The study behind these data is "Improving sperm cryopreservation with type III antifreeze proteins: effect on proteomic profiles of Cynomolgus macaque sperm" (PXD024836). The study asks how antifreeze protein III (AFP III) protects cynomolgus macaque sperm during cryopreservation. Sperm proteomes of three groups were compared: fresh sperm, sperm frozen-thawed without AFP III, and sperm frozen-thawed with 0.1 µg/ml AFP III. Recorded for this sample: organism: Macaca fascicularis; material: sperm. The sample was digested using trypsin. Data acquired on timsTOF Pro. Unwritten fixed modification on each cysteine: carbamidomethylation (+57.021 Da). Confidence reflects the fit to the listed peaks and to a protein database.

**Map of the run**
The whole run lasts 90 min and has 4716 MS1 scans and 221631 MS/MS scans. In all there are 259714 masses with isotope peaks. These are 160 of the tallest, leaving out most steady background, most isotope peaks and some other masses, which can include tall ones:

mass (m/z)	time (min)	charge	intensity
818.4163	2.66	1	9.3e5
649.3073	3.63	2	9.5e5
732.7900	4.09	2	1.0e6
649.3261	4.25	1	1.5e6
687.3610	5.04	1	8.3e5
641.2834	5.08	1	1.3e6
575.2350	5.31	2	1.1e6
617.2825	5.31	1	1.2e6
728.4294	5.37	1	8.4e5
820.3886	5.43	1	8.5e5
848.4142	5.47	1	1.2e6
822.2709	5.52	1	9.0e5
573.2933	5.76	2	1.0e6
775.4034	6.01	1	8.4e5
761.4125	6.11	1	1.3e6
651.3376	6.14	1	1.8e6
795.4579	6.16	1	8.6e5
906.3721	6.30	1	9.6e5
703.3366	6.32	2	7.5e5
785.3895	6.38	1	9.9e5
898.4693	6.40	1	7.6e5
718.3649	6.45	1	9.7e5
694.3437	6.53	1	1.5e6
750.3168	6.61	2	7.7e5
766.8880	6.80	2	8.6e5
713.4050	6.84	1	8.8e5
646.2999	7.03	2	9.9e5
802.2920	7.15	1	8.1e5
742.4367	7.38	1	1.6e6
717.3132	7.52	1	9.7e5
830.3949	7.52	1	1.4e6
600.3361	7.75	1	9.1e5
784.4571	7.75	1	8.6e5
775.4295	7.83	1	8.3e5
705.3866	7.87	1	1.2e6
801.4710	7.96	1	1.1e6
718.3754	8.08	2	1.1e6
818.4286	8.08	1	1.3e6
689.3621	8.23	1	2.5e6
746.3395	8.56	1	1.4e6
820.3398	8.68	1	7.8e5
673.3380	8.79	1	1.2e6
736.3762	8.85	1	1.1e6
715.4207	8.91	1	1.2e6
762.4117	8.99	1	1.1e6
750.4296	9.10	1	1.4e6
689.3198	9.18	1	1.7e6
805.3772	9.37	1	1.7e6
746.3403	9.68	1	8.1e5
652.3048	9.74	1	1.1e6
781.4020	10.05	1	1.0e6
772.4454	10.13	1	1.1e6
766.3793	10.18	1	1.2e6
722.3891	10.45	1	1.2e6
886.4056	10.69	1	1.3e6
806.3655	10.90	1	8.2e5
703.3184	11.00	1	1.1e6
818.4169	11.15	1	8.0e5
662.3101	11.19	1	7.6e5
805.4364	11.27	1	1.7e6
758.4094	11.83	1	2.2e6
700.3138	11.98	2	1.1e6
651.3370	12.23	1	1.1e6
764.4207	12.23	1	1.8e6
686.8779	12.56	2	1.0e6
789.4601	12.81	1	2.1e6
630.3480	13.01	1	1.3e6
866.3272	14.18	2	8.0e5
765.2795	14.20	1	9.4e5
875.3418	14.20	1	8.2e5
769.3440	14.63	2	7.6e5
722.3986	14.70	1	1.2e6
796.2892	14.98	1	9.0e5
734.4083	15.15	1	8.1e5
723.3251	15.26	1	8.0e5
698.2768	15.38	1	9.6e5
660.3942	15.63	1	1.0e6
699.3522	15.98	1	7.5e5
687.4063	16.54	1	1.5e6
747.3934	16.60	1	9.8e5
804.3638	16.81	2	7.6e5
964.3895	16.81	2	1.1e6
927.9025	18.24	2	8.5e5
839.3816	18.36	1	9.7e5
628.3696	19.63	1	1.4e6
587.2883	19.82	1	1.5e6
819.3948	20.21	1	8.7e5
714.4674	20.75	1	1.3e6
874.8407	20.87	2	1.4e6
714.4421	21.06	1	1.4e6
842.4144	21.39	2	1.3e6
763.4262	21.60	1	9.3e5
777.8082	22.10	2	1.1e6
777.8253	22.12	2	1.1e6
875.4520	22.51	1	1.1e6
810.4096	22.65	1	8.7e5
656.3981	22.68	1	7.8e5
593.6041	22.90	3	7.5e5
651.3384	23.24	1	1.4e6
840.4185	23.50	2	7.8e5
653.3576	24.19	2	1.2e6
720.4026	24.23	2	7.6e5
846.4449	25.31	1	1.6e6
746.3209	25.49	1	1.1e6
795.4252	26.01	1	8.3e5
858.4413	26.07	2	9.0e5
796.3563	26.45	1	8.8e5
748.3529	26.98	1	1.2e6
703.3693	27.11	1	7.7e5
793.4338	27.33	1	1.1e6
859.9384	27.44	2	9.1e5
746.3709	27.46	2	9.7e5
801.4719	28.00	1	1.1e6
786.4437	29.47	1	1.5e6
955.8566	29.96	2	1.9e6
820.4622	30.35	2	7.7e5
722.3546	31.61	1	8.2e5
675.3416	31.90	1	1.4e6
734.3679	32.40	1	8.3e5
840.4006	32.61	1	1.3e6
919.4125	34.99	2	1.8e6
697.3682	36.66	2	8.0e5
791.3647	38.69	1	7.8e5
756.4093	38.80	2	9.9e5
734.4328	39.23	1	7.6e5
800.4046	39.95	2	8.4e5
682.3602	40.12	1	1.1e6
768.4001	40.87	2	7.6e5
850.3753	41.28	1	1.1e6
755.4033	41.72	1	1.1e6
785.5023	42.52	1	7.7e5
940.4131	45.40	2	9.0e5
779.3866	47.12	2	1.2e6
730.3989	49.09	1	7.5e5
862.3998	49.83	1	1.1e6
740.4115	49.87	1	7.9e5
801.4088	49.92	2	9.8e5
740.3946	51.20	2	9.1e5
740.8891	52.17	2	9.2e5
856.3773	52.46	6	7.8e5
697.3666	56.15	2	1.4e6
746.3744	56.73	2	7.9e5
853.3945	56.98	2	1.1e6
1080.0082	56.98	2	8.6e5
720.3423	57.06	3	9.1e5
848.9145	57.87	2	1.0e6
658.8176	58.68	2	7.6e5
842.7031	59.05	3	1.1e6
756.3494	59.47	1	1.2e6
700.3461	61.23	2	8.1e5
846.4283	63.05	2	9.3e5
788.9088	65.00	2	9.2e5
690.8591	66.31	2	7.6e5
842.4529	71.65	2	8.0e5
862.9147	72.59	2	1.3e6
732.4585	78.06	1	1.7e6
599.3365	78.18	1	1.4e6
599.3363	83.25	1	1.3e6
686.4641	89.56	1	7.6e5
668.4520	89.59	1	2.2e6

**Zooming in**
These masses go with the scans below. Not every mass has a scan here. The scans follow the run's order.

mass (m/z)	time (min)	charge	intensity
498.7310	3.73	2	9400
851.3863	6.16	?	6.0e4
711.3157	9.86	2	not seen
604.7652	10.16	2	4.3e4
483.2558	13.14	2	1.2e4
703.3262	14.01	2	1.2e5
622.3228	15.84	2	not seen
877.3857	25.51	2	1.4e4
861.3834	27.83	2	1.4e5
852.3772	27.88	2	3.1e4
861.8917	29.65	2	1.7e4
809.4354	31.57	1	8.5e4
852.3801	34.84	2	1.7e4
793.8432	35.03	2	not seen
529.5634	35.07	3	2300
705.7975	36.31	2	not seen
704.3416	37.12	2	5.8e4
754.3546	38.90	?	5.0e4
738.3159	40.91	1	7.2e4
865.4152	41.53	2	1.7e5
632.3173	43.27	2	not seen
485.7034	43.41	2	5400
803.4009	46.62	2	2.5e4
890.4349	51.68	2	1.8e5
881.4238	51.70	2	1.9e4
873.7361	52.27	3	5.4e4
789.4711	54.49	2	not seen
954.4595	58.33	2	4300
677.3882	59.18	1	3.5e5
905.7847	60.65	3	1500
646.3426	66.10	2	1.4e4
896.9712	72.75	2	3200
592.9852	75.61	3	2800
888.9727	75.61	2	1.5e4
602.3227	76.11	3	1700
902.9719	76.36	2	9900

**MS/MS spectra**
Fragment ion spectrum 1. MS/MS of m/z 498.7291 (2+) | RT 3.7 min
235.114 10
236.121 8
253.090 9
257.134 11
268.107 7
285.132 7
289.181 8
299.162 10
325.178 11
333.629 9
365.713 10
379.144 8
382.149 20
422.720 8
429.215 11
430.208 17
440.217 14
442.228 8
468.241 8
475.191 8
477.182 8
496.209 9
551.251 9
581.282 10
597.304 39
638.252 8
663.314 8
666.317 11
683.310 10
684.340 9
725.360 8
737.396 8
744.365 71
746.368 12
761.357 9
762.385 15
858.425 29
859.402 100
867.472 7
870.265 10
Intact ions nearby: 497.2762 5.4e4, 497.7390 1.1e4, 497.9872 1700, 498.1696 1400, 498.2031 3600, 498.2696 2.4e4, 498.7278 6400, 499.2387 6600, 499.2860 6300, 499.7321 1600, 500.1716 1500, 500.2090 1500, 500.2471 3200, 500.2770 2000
Interpretation: HDFHEGVR 0.90
Matched peaks: {"y5": 597.30, "y5++": 299.16, "y6": 744.37, "y7": 859.40, "y7++": 430.21, "b2": 253.09, "b5++": 333.63, "y4-H2O": 442.23, "b3-H2O": 382.15, "internal FH": 285.13}

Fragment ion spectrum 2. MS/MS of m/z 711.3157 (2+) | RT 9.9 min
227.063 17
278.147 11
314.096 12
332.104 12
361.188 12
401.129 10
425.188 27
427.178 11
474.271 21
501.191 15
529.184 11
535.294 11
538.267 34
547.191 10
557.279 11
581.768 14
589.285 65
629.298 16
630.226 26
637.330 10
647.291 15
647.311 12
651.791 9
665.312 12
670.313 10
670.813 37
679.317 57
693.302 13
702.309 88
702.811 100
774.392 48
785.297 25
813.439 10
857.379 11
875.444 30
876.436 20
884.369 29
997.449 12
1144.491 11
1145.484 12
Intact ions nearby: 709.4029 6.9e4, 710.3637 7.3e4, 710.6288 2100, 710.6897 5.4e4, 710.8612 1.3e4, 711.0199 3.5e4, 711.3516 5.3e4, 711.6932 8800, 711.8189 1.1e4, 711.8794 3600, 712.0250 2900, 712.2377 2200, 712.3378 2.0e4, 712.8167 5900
Interpretation: EDSSQTHVLM(+15.99)MK 0.90 or EDSSQTHVLMM(+15.99)K 0.05
Matched peaks (top candidate): {"y2": 278.15, "y3": 425.19, "y4": 538.27, "y5": 637.33, "y6": 774.39, "y7": 875.44, "y10++": 589.29, "b3": 332.10, "b5": 547.19, "b7": 785.30, "b8": 884.37, "b9": 997.45, "b10": 1144.49, "y3-CH4SO": 361.19, "y4-CH4SO": 474.27, "b2-H2O": 227.06, "b3-H2O": 314.10, "b4-H2O": 401.13, "b5-H2O": 529.18, "b6-H2O": 630.23, "precursor-CH4SO++": 679.32, "precursor-H2O++": 702.31, "precursor-NH3++": 702.81}

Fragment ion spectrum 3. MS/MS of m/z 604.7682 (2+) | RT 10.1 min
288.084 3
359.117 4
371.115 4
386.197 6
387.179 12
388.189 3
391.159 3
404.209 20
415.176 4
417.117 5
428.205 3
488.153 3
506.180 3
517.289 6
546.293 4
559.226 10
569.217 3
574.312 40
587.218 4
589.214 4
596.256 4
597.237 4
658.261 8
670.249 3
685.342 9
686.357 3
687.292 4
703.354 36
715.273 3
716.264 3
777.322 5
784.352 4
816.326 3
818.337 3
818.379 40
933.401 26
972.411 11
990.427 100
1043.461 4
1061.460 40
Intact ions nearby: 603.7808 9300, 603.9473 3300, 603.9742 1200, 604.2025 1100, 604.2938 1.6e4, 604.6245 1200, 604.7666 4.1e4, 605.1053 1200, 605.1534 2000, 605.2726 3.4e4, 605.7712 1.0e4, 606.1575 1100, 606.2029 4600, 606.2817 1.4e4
Interpretation: FAGDDEGIQEK 0.99
Matched peaks: {"y3": 404.21, "y4": 517.29, "y5": 574.31, "y6": 703.35, "y7": 818.38, "y9": 990.43, "y10": 1061.46, "b4": 391.16, "b5": 506.18, "y3-H2O": 386.20, "y3-NH3": 387.18, "y6-H2O": 685.34, "y9-H2O": 972.41, "y10-H2O": 1043.46, "precursor-NH3++": 596.26, "internal AGDD": 359.12, "internal DEGI": 415.18, "internal GDDE": 417.12}

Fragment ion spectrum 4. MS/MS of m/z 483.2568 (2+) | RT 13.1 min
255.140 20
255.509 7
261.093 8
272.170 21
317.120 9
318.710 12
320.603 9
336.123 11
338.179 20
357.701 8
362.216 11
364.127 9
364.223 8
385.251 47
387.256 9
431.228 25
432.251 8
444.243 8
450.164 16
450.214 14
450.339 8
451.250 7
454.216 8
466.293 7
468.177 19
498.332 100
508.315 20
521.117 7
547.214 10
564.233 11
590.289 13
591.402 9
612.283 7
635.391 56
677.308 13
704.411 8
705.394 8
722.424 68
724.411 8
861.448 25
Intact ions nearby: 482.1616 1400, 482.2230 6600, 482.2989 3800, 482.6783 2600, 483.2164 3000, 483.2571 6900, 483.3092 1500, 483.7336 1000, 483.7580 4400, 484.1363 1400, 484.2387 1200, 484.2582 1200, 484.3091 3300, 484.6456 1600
Interpretation: NESHLLPR 0.99
Matched peaks: {"y2": 272.17, "y3": 385.25, "y4": 498.33, "y5": 635.39, "y6": 722.42, "b4": 468.18, "y2-NH3": 255.14, "y6-H2O": 704.41, "y6-NH3": 705.39, "b4-H2O": 450.16, "b5-NH3": 564.23, "b6-NH3": 677.31, "internal SHL": 338.18}

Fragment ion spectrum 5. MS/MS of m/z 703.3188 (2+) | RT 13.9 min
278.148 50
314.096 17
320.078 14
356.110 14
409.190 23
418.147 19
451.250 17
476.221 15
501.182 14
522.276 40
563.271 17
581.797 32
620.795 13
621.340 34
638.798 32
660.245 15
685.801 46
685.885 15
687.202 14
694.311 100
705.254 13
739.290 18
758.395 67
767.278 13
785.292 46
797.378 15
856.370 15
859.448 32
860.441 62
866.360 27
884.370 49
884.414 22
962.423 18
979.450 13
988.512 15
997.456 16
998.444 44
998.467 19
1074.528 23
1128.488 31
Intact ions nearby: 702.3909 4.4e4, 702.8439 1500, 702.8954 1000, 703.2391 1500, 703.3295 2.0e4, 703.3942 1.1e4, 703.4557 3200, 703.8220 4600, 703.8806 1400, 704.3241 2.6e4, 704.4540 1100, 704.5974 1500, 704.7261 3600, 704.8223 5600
Compared with scan 2, this peptide measures about 15.99 Da lighter. Shared peaks include scan 2's b7, b8, b9 and y2. Moved by the same mass: scan 2's b10 to 1128.49, y3 to 409.19, y4 to 522.28, y5 to 621.34, y6 to 758.40.
Interpretation: EDSSQTHVLMMK 0.99
Matched peaks: {"y2": 278.15, "y3": 409.19, "y4": 522.28, "y5": 621.34, "y6": 758.40, "y7": 859.45, "y9": 1074.53, "y11++": 638.80, "b7": 785.29, "b8": 884.37, "b9": 997.46, "b10": 1128.49, "b3-H2O": 314.10, "b7-H2O": 767.28, "b8-H2O": 866.36, "b9-H2O": 979.45, "a8": 856.37, "precursor-H2O++": 694.31, "b9 isotope": 998.47}

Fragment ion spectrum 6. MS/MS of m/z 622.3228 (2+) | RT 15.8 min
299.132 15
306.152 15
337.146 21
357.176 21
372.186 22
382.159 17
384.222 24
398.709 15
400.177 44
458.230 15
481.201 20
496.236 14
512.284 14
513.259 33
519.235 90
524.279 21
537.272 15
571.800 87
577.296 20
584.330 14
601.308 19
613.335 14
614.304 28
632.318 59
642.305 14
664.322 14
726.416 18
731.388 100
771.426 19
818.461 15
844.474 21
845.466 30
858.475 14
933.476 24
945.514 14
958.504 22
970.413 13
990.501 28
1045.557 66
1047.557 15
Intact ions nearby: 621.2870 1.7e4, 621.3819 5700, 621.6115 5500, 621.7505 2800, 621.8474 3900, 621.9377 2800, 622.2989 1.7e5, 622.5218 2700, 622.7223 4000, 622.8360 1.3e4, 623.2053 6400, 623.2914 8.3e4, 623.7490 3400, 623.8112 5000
Interpretation: TPSNLVIEENK 0.99
Matched peaks: {"y4": 519.24, "y5": 632.32, "y6": 731.39, "y7": 844.47, "y8": 958.50, "y9": 1045.56, "y10++": 571.80, "b4": 400.18, "b5": 513.26, "y3-H2O": 372.19, "y5-H2O": 614.30, "b5-NH3": 496.24, "internal PSN": 299.13}

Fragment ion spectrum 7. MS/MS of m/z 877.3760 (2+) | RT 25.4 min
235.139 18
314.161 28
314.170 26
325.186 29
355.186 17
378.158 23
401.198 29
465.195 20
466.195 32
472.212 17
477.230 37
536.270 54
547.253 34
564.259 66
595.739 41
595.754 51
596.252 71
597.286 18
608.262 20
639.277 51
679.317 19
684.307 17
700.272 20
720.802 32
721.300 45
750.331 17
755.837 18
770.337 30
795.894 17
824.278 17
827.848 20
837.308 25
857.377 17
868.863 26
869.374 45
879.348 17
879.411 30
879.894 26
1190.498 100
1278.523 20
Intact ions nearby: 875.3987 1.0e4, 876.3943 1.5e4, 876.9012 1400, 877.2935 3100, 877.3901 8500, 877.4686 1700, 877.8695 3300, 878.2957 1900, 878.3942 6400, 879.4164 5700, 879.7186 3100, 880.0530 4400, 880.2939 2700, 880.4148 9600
Interpretation: unidentified

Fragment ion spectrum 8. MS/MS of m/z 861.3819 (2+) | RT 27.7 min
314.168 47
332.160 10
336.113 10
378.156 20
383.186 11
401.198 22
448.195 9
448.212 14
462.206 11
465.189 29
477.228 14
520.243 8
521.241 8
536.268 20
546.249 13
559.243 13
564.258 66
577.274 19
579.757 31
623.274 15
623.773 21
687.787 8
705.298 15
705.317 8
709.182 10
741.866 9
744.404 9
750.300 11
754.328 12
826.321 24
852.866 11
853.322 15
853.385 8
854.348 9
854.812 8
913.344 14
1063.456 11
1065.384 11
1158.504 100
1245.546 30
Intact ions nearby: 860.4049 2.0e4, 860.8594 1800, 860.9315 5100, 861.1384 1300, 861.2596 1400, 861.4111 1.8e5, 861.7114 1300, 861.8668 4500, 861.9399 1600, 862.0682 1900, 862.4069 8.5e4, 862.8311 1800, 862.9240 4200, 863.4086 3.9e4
Interpretation: VDVYSPGDNQAQDWK 0.90
Matched peaks: {"y3": 448.21, "y10": 1158.50, "y10++": 579.76, "y11": 1245.55, "y11++": 623.27, "y13++": 754.33, "b3": 314.17, "b4": 477.23, "b5": 564.26, "y4-NH3": 559.24, "b5-H2O": 546.25, "a5": 536.27, "precursor-NH3++": 852.87, "y11++ isotope": 623.77}

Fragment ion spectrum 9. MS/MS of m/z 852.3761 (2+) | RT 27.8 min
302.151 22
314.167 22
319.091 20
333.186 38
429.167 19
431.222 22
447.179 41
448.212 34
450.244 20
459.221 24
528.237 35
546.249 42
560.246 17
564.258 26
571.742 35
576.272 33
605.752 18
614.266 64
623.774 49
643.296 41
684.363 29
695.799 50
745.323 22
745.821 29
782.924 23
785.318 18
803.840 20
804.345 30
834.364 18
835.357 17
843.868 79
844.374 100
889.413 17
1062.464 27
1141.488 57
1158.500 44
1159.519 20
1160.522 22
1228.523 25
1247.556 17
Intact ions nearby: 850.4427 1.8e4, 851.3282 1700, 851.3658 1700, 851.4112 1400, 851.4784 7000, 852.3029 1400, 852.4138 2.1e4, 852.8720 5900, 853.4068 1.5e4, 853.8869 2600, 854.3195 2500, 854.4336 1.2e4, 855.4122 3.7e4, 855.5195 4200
Compared with scan 8, the neutral mass is about 18.01 Da lighter. The peaks in common include scan 8's b3, y3 and y10. Shifted by that mass, divided by the ion's charge: that scan's b5 to 546.25, y11++ to 614.27, y13++ to 745.32.
Interpretation: VDVYS(-18.01)PGDNQAQDWK 0.85 or another sequence or form 0.15
Matched peaks: {"y2": 333.19, "y3": 448.21, "y4": 576.27, "y7": 889.41, "y10": 1158.50, "y11++": 614.27, "y12++": 695.80, "y13++": 745.32, "b3": 314.17, "b5": 546.25, "b6": 643.30, "y10-NH3": 1141.49, "y11-NH3++": 605.75, "b4-H2O": 459.22, "b5-H2O": 528.24, "precursor-NH3++": 843.87, "internal DNQA": 429.17, "internal DVYS(-18.01)": 447.18, "y13++ isotope": 745.82, "precursor-NH3++ isotope": 844.37}

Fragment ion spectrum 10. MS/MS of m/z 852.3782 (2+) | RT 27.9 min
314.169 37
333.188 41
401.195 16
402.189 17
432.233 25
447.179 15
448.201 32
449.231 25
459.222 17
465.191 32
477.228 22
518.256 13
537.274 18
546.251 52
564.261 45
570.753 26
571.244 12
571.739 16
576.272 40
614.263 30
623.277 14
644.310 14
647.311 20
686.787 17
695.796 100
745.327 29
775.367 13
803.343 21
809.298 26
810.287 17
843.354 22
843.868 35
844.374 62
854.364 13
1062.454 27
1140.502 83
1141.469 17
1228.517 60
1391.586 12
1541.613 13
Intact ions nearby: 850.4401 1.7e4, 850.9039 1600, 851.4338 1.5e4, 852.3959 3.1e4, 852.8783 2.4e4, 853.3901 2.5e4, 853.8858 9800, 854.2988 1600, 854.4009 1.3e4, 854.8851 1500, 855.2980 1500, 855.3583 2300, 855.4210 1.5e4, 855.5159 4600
The same precursor as scan 9 and at about the same time. A modification may sit on another residue here, which would move the fragments between the two sites. Shared peaks include scan 9's b3, y2, y4, y11++, y12++ and y13++.
Interpretation: VDVYSPGD(-18.01)NQAQDWK 0.80 or another sequence or form 0.20
Matched peaks: {"y2": 333.19, "y4": 576.27, "y5": 647.31, "y6": 775.37, "y10": 1140.50, "y10++": 570.75, "y11++": 614.26, "y12++": 695.80, "y13++": 745.33, "b3": 314.17, "b4": 477.23, "b5": 564.26, "y12-H2O++": 686.79, "b4-H2O": 459.22, "b5-H2O": 546.25, "precursor-NH3++": 843.87, "internal DVYS": 465.19, "precursor-NH3++ isotope": 844.37}

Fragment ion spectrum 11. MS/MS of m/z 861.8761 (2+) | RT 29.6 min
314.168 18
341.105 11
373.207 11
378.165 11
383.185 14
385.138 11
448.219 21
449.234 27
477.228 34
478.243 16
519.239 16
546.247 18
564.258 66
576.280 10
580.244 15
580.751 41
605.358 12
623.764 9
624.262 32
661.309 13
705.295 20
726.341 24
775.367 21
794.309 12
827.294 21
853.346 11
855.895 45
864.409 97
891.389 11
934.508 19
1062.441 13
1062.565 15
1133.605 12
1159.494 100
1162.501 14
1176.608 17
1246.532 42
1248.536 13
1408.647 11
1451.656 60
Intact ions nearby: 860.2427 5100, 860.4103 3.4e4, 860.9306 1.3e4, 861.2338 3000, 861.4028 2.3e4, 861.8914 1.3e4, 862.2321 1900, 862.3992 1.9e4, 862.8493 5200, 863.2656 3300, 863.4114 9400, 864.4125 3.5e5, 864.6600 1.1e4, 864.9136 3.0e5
Compared with scan 8, this peptide measures about 0.99 Da heavier. Recurring here: that scan's b3, b4, b5 and y3. Moved by the same mass, divided by the ion's charge: that scan's y10 to 1159.49, y10++ to 580.24, y11 to 1246.53, y11++ to 623.76.
Interpretation: VDVYSPGDN(+0.98)QAQDWK 0.95
Matched peaks: {"y3": 448.22, "y4": 576.28, "y6": 775.37, "y9": 1062.44, "y10": 1159.49, "y10++": 580.24, "y11": 1246.53, "y11++": 623.76, "y12++": 705.30, "b3": 314.17, "b4": 477.23, "b5": 564.26, "b6": 661.31, "b5-H2O": 546.25, "a4": 449.23, "precursor-NH3++": 853.35, "internal DVY": 378.17}

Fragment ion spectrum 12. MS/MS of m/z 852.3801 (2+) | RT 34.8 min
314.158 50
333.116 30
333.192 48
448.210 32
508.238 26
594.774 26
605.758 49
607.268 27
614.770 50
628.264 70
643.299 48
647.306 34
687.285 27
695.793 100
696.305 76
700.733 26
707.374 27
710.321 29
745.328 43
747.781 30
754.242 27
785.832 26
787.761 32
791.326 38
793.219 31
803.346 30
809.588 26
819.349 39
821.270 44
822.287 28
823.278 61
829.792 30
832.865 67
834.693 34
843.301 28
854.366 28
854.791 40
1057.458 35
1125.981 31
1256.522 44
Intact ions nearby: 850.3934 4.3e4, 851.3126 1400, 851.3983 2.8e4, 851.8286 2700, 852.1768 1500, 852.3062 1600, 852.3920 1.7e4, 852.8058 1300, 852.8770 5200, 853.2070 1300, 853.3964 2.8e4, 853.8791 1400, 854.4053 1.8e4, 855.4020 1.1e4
Interpretation: VDVYSPGD(-18.01)NQAQDWK 0.15 or VDVYS(-18.01)PGDNQAQDWK 0.15 or another sequence or form 0.70
Matched peaks (top candidate): {"y2": 333.19, "y3": 448.21, "y5": 647.31, "y12++": 695.79, "y13++": 745.33, "b10": 1057.46, "b12": 1256.52, "y11-NH3++": 605.76, "y12-NH3++": 687.29, "b6-H2O": 643.30}

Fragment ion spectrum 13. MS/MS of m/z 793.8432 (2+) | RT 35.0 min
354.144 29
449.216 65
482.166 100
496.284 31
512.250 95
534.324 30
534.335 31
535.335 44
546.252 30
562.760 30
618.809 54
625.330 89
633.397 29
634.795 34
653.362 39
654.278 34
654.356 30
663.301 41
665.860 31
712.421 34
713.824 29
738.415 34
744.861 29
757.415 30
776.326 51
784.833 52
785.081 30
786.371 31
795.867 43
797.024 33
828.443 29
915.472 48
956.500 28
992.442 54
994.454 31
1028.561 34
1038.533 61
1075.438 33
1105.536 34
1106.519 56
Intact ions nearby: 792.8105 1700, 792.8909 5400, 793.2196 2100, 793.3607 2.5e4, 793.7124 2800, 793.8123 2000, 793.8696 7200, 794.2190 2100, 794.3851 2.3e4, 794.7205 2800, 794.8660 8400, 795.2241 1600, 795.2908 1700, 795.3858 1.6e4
Interpretation: CTGYIDHDISMFK 0.99
Matched peaks: {"y4": 512.25, "y5": 625.33, "y8": 992.44, "y9": 1105.54, "y10++": 634.80, "y11++": 663.30, "y12++": 713.82, "b4": 482.17, "b9": 1075.44, "precursor-H2O++": 784.83}

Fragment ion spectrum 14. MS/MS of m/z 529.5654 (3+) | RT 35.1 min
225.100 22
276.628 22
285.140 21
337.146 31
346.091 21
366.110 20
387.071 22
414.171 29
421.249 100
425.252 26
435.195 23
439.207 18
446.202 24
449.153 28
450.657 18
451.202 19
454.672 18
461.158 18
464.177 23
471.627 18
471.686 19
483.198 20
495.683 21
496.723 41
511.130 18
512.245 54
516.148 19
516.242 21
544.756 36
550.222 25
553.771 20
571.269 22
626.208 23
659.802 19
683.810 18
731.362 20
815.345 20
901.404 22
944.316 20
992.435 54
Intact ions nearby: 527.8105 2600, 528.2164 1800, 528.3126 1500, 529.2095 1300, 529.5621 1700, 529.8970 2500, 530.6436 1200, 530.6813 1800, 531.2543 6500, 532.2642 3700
Interpretation: CTGYIDHDISMFK 0.30 or another sequence or form 0.70
Matched peaks: {"y4": 512.25, "y7++": 439.21, "y8": 992.44, "y8++": 496.72, "y9-NH3++": 544.76}

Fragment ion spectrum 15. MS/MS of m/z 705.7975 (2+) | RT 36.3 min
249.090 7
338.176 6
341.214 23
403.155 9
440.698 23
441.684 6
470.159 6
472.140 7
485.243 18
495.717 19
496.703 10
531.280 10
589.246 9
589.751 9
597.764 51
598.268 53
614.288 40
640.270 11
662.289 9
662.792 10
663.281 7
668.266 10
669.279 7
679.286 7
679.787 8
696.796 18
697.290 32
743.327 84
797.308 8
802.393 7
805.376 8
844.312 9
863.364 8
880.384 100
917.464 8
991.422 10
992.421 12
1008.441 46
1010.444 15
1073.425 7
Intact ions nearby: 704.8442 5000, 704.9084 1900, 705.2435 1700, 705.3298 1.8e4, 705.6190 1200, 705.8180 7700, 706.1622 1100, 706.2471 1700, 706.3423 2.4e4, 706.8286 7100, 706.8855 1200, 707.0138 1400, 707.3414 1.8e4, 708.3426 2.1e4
Interpretation: SEWQHEEFYR 0.99
Matched peaks: {"y2": 338.18, "y3": 485.24, "y4": 614.29, "y5": 743.33, "y6": 880.38, "y6++": 440.70, "y7": 1008.44, "y8++": 597.76, "y9++": 662.29, "b3": 403.16, "b5": 668.27, "b6": 797.31, "b8": 1073.43, "y6-NH3": 863.36, "y7-NH3": 991.42, "y7-H2O++": 495.72, "y8-NH3++": 589.25, "precursor-H2O++": 696.80, "precursor-NH3++": 697.29, "y8-NH3++ isotope": 589.75, "y8++ isotope": 598.27, "y9++ isotope": 662.79, "y7-NH3 isotope": 992.42}

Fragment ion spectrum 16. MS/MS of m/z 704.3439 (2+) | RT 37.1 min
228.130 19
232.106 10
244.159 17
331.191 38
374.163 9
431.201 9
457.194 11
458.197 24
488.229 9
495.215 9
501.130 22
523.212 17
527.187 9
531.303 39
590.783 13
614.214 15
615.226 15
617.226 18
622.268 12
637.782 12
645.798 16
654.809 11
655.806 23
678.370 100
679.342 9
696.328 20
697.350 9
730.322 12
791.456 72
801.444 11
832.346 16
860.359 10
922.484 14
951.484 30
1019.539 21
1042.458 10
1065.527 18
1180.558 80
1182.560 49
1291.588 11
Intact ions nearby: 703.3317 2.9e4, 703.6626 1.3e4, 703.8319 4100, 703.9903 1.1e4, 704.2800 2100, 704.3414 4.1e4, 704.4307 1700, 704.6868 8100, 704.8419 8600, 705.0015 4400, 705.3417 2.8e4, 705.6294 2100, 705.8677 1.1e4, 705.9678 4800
Interpretation: VQDNCLFSISPK 0.50 or VQDNCIFSISPK 0.50
Matched peaks (top candidate): {"y2": 244.16, "y3": 331.19, "y5": 531.30, "y6": 678.37, "y7": 791.46, "y8": 951.48, "y9": 1065.53, "y10": 1180.56, "y10++": 590.78, "y11++": 654.81, "b2": 228.13, "b4": 457.19, "b5": 617.23, "b6": 730.32, "y11-NH3": 1291.59, "y11-H2O++": 645.80, "b7-NH3": 860.36}

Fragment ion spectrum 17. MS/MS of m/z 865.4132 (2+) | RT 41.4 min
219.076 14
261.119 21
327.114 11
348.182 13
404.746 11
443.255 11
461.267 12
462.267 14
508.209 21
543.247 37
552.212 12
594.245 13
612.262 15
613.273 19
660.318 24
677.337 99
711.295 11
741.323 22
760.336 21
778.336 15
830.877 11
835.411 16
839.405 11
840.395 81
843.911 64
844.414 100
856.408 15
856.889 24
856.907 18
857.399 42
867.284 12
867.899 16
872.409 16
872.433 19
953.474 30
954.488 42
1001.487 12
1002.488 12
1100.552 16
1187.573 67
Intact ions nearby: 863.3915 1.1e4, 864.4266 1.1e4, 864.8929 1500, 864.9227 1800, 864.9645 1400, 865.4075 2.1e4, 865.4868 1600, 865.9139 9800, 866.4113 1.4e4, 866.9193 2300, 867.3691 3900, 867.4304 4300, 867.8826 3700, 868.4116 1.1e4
Interpretation: EGGQK(+43.01)SFLYSELSNK 0.40 or another sequence or form 0.60
Matched peaks: {"y3": 348.18, "y4": 461.27, "y6": 677.34, "y7": 840.40, "y8": 953.47, "y9": 1100.55, "y10": 1187.57, "b5": 543.25, "y4-H2O": 443.26, "y6-NH3": 660.32, "b6-H2O": 612.26, "b8-H2O": 872.43, "precursor-H2O++": 856.41, "precursor-NH3++": 856.91}

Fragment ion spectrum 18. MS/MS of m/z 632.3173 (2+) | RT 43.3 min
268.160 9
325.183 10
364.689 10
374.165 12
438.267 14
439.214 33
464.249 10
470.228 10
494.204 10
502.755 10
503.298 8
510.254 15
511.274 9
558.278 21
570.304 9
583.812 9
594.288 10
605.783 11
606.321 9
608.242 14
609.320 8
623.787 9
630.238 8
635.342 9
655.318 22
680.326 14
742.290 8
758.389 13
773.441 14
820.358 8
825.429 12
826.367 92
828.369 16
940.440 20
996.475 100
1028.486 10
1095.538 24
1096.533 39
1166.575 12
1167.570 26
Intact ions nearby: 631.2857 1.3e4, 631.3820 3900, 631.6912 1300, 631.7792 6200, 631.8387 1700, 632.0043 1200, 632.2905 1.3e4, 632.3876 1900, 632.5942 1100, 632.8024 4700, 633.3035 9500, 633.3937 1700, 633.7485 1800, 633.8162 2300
Interpretation: PAVGIGCVAYEK 0.99
Matched peaks: {"y3": 439.21, "y4": 510.25, "y5": 609.32, "y7": 826.37, "y8++": 470.23, "y9": 996.48, "y10": 1095.54, "y11": 1166.58, "b3": 268.16, "b4": 325.18, "b5": 438.27, "b7": 655.32, "b9": 825.43, "internal CVAY": 494.20}

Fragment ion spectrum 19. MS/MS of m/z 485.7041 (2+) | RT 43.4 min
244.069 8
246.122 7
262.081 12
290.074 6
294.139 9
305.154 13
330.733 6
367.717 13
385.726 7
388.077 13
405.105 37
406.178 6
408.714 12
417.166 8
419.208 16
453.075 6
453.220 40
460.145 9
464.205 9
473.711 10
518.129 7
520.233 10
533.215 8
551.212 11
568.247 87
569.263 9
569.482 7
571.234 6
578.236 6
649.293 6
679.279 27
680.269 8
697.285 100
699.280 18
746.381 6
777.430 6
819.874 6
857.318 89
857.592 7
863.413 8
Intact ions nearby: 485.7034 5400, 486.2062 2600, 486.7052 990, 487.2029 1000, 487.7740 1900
Interpretation: LCEDMFR 0.98
Matched peaks: {"y3": 453.22, "y4": 568.25, "y5": 697.29, "y6": 857.32, "y5-H2O": 679.28, "y5-NH3": 680.27, "a2": 246.12, "internal CED": 405.11}

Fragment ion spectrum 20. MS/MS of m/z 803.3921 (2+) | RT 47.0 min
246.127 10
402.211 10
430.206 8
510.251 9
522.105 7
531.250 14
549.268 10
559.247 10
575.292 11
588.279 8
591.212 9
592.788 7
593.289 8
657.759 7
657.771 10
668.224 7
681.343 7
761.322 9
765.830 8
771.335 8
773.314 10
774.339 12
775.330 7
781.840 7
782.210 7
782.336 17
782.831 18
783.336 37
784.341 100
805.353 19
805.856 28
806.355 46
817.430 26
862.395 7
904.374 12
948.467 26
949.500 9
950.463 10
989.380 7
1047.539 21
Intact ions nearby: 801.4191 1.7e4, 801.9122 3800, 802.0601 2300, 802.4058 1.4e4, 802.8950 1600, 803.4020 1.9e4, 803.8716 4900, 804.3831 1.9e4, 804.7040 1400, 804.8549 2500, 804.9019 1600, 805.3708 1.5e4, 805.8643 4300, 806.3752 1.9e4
Interpretation: AGGPFEVMAQQTLEK 0.90
Matched peaks: {"y7": 817.43, "y8": 948.47, "y9": 1047.54, "b5": 430.21, "b6": 559.25, "b8-H2O": 771.34, "a5": 402.21, "a6": 531.25}

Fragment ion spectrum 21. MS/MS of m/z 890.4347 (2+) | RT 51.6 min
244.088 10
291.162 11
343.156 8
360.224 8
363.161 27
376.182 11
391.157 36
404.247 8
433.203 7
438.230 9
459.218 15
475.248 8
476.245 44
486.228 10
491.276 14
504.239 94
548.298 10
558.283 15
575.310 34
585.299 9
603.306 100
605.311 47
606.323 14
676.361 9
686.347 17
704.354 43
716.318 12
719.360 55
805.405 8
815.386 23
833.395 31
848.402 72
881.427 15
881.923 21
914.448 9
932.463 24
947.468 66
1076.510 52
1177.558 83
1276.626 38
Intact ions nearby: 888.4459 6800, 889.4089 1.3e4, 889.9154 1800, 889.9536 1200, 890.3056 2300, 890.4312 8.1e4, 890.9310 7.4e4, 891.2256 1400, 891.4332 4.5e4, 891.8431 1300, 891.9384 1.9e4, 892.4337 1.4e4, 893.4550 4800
Interpretation: GADFLVTEVENGGSLGSK 0.99
Matched peaks: {"y3": 291.16, "y4": 404.25, "y5": 491.28, "y6": 548.30, "y8": 719.36, "y9": 848.40, "y10": 947.47, "y11": 1076.51, "y12": 1177.56, "y13": 1276.63, "b3": 244.09, "b4": 391.16, "b5": 504.24, "b6": 603.31, "b7": 704.35, "b8": 833.40, "b9": 932.46, "b5-H2O": 486.23, "b6-H2O": 585.30, "b7-H2O": 686.35, "b8-H2O": 815.39, "b9-H2O": 914.45, "a4": 363.16, "a5": 476.25, "a6": 575.31, "a7": 676.36, "a8": 805.41, "precursor-H2O++": 881.43, "precursor-NH3++": 881.92, "internal VEN": 343.16, "internal FLV": 360.22, "internal DFL": 376.18, "internal DFLV": 475.25}

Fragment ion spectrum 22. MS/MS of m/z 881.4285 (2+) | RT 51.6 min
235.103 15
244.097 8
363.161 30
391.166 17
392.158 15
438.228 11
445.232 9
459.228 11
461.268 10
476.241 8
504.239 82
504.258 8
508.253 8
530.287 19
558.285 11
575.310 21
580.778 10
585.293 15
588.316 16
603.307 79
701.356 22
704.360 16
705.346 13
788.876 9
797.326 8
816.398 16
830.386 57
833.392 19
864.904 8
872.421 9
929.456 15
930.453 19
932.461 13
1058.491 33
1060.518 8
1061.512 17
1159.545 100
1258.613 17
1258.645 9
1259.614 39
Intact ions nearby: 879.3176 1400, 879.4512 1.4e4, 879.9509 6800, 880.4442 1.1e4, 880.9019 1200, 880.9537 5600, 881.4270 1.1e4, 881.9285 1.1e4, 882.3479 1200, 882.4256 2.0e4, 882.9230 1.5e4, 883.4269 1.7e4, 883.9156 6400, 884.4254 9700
Interpretation: GADFLVTEVENGGSLGS(-18.01)K 0.40 or GADFLVTEVENGGS(-18.01)LGSK 0.40 or another sequence or form 0.20
Matched peaks (top candidate): {"y6": 530.29, "y8": 701.36, "y9": 830.39, "y10": 929.46, "y11": 1058.49, "y12": 1159.55, "y13": 1258.61, "b5": 504.24, "b6": 603.31, "b7": 704.36, "b8": 833.39, "b9": 932.46, "b10": 1061.51, "b6-H2O": 585.29, "a6": 575.31, "precursor-H2O++": 872.42, "internal FLVT": 461.27}

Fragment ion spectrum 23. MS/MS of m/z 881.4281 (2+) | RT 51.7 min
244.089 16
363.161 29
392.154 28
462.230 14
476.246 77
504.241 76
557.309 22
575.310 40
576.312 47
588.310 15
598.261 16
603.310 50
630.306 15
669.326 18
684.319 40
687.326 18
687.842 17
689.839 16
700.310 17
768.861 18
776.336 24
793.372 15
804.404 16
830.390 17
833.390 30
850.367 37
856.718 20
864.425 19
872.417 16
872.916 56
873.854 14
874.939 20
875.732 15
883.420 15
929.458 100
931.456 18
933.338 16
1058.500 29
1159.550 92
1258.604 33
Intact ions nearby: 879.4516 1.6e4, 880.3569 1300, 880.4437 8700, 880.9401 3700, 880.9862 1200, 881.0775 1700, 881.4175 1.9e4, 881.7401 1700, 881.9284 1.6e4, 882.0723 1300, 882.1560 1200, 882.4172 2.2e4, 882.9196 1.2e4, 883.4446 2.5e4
Interpretation: GADFLVTEVENGGSLGS(-18.01)K 0.15 or GADFLVTEVENGGS(-18.01)LGSK 0.15 or GADFLVTEVE(-18.01)NGGSLGSK 0.05 or another sequence or form 0.65
Matched peaks (top candidate): {"y9": 830.39, "y10": 929.46, "y11": 1058.50, "y12": 1159.55, "y13": 1258.60, "b3": 244.09, "b5": 504.24, "b6": 603.31, "b8": 833.39, "y8-NH3": 684.32, "a5": 476.25, "a6": 575.31, "precursor-H2O++": 872.42, "precursor-NH3++": 872.92}

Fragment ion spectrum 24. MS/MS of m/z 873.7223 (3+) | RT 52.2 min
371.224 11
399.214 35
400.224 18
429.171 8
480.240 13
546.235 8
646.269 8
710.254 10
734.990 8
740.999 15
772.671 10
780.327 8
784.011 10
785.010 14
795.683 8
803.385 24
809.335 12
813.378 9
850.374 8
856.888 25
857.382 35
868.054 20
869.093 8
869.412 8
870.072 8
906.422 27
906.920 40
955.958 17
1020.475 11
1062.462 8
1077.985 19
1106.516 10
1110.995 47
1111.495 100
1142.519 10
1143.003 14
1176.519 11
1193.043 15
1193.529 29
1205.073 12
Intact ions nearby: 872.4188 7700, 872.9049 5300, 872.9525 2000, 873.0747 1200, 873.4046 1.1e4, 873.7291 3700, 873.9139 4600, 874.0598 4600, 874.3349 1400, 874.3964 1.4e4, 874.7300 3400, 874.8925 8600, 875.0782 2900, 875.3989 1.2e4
Interpretation: AYTEDEVVSTDFVGDSHSSIFDAK 0.90
Matched peaks: {"y4": 480.24, "y10": 1106.52, "y15++": 813.38, "y16++": 856.89, "y17++": 906.42, "y18++": 955.96, "y19++": 1020.48, "y20++": 1077.99, "y21++": 1142.52, "y22++": 1193.04, "precursor-NH3+++": 868.05, "y16++ isotope": 857.38, "y17++ isotope": 906.92}

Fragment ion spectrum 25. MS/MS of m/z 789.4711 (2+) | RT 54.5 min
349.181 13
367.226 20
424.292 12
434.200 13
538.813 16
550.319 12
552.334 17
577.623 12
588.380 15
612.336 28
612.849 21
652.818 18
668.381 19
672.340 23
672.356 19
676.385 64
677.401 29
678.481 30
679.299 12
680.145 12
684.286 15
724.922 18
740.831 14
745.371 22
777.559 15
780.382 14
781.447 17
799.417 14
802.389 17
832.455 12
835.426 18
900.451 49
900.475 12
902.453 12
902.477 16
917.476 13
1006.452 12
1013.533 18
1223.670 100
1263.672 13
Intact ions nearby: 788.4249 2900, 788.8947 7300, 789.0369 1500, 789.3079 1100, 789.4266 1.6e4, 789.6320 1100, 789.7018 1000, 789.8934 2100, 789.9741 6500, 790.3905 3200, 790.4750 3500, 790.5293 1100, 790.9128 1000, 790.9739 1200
Interpretation: IIKPLLVEPEGLEK 0.80 or LIKPLLVEPEGIEK 0.05
Matched peaks (top candidate): {"y6": 672.36, "y8": 900.48, "y9": 1013.53, "y11": 1223.67, "y11++": 612.34, "y12++": 676.39, "b6": 678.48, "b7": 777.56, "internal PLLVE": 552.33}

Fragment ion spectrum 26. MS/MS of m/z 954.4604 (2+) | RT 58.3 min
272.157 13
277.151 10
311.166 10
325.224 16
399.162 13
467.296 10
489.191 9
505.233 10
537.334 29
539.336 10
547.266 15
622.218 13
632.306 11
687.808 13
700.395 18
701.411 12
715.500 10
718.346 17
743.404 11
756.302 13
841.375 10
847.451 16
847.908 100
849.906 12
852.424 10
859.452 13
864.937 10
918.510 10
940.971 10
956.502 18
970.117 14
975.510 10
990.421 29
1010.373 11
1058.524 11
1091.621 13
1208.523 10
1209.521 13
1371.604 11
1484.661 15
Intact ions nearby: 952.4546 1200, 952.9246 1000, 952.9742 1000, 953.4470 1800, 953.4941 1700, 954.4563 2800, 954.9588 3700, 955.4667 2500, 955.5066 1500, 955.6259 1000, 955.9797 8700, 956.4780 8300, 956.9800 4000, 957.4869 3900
Interpretation: NVPILYFAGDDEGIQEK 0.90
Matched peaks: {"y9": 990.42, "y11": 1208.52, "y12": 1371.60, "y13": 1484.66, "y15++": 847.91, "b3": 311.17, "b5": 537.33, "b6": 700.40, "b7": 847.45, "b8": 918.51, "b9": 975.51, "y11 isotope": 1209.52}

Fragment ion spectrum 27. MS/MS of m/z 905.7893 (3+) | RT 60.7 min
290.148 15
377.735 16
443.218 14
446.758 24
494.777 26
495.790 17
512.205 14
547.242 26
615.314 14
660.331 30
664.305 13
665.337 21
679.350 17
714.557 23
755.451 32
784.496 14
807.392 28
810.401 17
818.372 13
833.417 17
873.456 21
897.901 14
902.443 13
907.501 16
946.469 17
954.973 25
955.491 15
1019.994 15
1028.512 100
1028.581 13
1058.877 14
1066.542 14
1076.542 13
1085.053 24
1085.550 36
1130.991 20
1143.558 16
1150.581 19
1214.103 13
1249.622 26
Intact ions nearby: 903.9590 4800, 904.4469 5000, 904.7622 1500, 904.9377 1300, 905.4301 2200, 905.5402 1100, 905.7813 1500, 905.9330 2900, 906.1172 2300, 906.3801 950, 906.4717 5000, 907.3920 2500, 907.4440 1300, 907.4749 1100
Interpretation: AFAEQIFYTGFIHSDPHPGNVLVR 0.90
Matched peaks: {"y7++": 377.74, "y9++": 494.78, "y16++": 873.46, "y17++": 954.97, "y18++": 1028.51, "y19++": 1085.05, "b3": 290.15, "b5": 547.24, "b6": 660.33, "b7": 807.39, "y17-NH3++": 946.47, "y18-NH3++": 1019.99, "y19-NH3++": 1076.54, "y19++ isotope": 1085.55}

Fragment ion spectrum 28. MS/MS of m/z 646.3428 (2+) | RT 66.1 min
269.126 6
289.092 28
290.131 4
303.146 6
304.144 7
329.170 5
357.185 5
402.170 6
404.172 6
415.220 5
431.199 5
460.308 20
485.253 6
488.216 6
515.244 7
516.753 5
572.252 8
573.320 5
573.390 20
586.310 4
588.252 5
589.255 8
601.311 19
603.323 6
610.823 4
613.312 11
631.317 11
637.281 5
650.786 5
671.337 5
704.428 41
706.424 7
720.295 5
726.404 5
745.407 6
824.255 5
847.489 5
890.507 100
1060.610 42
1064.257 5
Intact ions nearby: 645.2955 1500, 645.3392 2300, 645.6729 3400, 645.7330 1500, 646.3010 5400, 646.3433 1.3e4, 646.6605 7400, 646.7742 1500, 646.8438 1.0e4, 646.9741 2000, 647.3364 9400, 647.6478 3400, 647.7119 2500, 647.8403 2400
Interpretation: ACGIWMITVLK 0.99
Matched peaks: {"y4": 460.31, "y5": 573.39, "y6": 704.43, "y7": 890.51, "y9": 1060.61, "y10++": 610.82, "b3": 289.09, "b5": 588.25, "internal GIW": 357.19}

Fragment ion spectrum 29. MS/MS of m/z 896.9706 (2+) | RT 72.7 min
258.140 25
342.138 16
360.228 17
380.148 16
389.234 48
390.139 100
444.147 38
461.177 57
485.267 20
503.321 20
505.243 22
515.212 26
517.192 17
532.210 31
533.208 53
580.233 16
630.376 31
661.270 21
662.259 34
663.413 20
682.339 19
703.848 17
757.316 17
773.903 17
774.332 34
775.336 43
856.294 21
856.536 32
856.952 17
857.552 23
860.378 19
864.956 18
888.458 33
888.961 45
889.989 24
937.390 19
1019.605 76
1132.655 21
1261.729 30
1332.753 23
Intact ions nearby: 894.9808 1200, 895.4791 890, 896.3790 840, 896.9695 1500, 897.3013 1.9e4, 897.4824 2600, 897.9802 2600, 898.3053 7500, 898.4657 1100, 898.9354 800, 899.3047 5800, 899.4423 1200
Interpretation: M(+15.99)NQAAELYLIQIIEK 0.99
Matched peaks: {"y3": 389.23, "y5": 630.38, "y7": 856.54, "y8": 1019.61, "y10": 1261.73, "y11": 1332.75, "b3": 390.14, "b4": 461.18, "b5": 532.21, "b6": 661.27, "b7": 774.33, "b8": 937.39, "y2-H2O": 258.14, "b4-NH3": 444.15, "b7-NH3": 757.32, "precursor-NH3++": 888.46, "precursor-NH3++ isotope": 888.96}

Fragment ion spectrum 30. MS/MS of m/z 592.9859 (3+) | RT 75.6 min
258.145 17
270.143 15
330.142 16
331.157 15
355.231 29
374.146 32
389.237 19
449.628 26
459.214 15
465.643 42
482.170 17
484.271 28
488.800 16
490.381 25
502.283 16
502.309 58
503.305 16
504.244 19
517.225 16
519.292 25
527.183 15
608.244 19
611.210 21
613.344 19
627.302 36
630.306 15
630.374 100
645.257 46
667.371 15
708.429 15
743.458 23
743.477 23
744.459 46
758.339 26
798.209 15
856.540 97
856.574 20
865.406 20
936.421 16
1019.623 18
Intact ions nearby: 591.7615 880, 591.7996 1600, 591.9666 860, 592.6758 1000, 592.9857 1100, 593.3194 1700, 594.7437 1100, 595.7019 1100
Against scan 29, this peptide measures about 15.99 Da lighter. Recurring here: that scan's y3, y5 and y7. Shifted by that mass: scan 29's b3 to 374.15, b7 to 758.34.
Interpretation: MNQAAELYLIQIIEK 0.99
Matched peaks: {"y3": 389.24, "y4": 502.31, "y5": 630.37, "y6": 743.46, "y7": 856.54, "b3": 374.15, "b6": 645.26, "b7": 758.34, "y2-H2O": 258.15, "y5-NH3": 613.34, "internal LIQ": 355.23, "internal QIIE": 484.27}

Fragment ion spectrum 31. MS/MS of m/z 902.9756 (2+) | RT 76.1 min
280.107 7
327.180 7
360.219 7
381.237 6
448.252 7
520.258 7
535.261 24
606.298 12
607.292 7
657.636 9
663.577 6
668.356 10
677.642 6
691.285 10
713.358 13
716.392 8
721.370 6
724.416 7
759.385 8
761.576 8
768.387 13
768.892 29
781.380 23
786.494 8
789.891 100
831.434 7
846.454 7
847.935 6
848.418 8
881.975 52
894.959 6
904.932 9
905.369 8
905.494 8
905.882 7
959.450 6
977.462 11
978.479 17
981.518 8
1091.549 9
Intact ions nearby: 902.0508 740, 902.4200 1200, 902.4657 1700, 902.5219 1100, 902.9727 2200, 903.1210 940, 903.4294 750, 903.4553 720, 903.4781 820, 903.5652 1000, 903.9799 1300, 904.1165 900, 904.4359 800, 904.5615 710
Interpretation: ILPGK(+43.01)YLEEIATQMR 0.40 or another sequence or form 0.60
Matched peaks: {"y4": 535.26, "y5": 606.30, "y7": 848.42, "y8": 977.46, "y13++": 789.89, "y8-H2O": 959.45, "y13-NH3++": 781.38, "internal K(+43.01)YL": 448.25}

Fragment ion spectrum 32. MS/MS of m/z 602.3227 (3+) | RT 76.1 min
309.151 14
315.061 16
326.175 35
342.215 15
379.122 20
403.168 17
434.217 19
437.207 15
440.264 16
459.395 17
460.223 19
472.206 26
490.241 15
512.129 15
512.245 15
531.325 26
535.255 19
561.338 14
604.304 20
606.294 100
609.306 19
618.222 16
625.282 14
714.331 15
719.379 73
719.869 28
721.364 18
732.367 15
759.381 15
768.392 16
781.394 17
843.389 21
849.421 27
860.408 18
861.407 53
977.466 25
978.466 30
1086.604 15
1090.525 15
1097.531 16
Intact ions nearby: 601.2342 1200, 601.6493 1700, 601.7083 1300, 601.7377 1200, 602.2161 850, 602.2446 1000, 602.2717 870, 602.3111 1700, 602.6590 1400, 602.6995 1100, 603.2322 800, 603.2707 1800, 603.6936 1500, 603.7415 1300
Interpretation: (+43.01)-ILPGKYLEEIATQMR 0.80 or ILPGK(+43.01)YLEEIATQMR 0.05 or another sequence or form 0.15
Matched peaks (top candidate): {"y3": 434.22, "y4": 535.26, "y5": 606.29, "y6": 719.38, "y8": 977.47, "y12++": 719.87, "y13++": 768.39, "b9": 1086.60, "y13-H2O++": 759.38, "y8 isotope": 978.47}

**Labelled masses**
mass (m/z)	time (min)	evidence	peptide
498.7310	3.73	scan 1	HDFHEGVR
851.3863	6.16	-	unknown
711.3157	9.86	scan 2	EDSSQTHVLM(+15.99)MK (site uncertain)
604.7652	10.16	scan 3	FAGDDEGIQEK
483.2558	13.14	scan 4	NESHLLPR
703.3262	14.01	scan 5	EDSSQTHVLMMK
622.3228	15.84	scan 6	TPSNLVIEENK
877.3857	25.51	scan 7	unknown
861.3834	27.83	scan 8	VDVYSPGDNQAQDWK
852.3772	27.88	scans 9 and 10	VDVYS(-18.01)PGDNQAQDWK
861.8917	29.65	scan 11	VDVYSPGDN(+0.98)QAQDWK
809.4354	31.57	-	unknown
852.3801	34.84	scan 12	VDVYSPGD(-18.01)NQAQDWK (only a guess)
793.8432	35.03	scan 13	CTGYIDHDISMFK
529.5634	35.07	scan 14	CTGYIDHDISMFK (only a guess)
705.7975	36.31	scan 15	SEWQHEEFYR
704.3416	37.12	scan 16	VQDNCLFSISPK (I or L uncertain)
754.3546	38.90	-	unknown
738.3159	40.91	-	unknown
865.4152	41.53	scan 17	EGGQK(+43.01)SFLYSELSNK (only a guess)
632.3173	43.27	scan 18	PAVGIGCVAYEK
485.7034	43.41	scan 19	LCEDMFR
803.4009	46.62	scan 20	AGGPFEVMAQQTLEK
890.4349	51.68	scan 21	GADFLVTEVENGGSLGSK
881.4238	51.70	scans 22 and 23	GADFLVTEVENGGSLGS(-18.01)K (only a guess)
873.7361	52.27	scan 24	AYTEDEVVSTDFVGDSHSSIFDAK
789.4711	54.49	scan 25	IIKPLLVEPEGLEK (I or L uncertain)
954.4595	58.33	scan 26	NVPILYFAGDDEGIQEK
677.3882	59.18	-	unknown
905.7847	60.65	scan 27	AFAEQIFYTGFIHSDPHPGNVLVR
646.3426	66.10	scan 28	ACGIWMITVLK
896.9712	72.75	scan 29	M(+15.99)NQAAELYLIQIIEK
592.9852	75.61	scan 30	MNQAAELYLIQIIEK
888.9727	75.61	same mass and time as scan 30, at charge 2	MNQAAELYLIQIIEK
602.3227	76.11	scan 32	(+43.01)-ILPGKYLEEIATQMR (site uncertain)
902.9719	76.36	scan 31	ILPGK(+43.01)YLEEIATQMR (only a guess)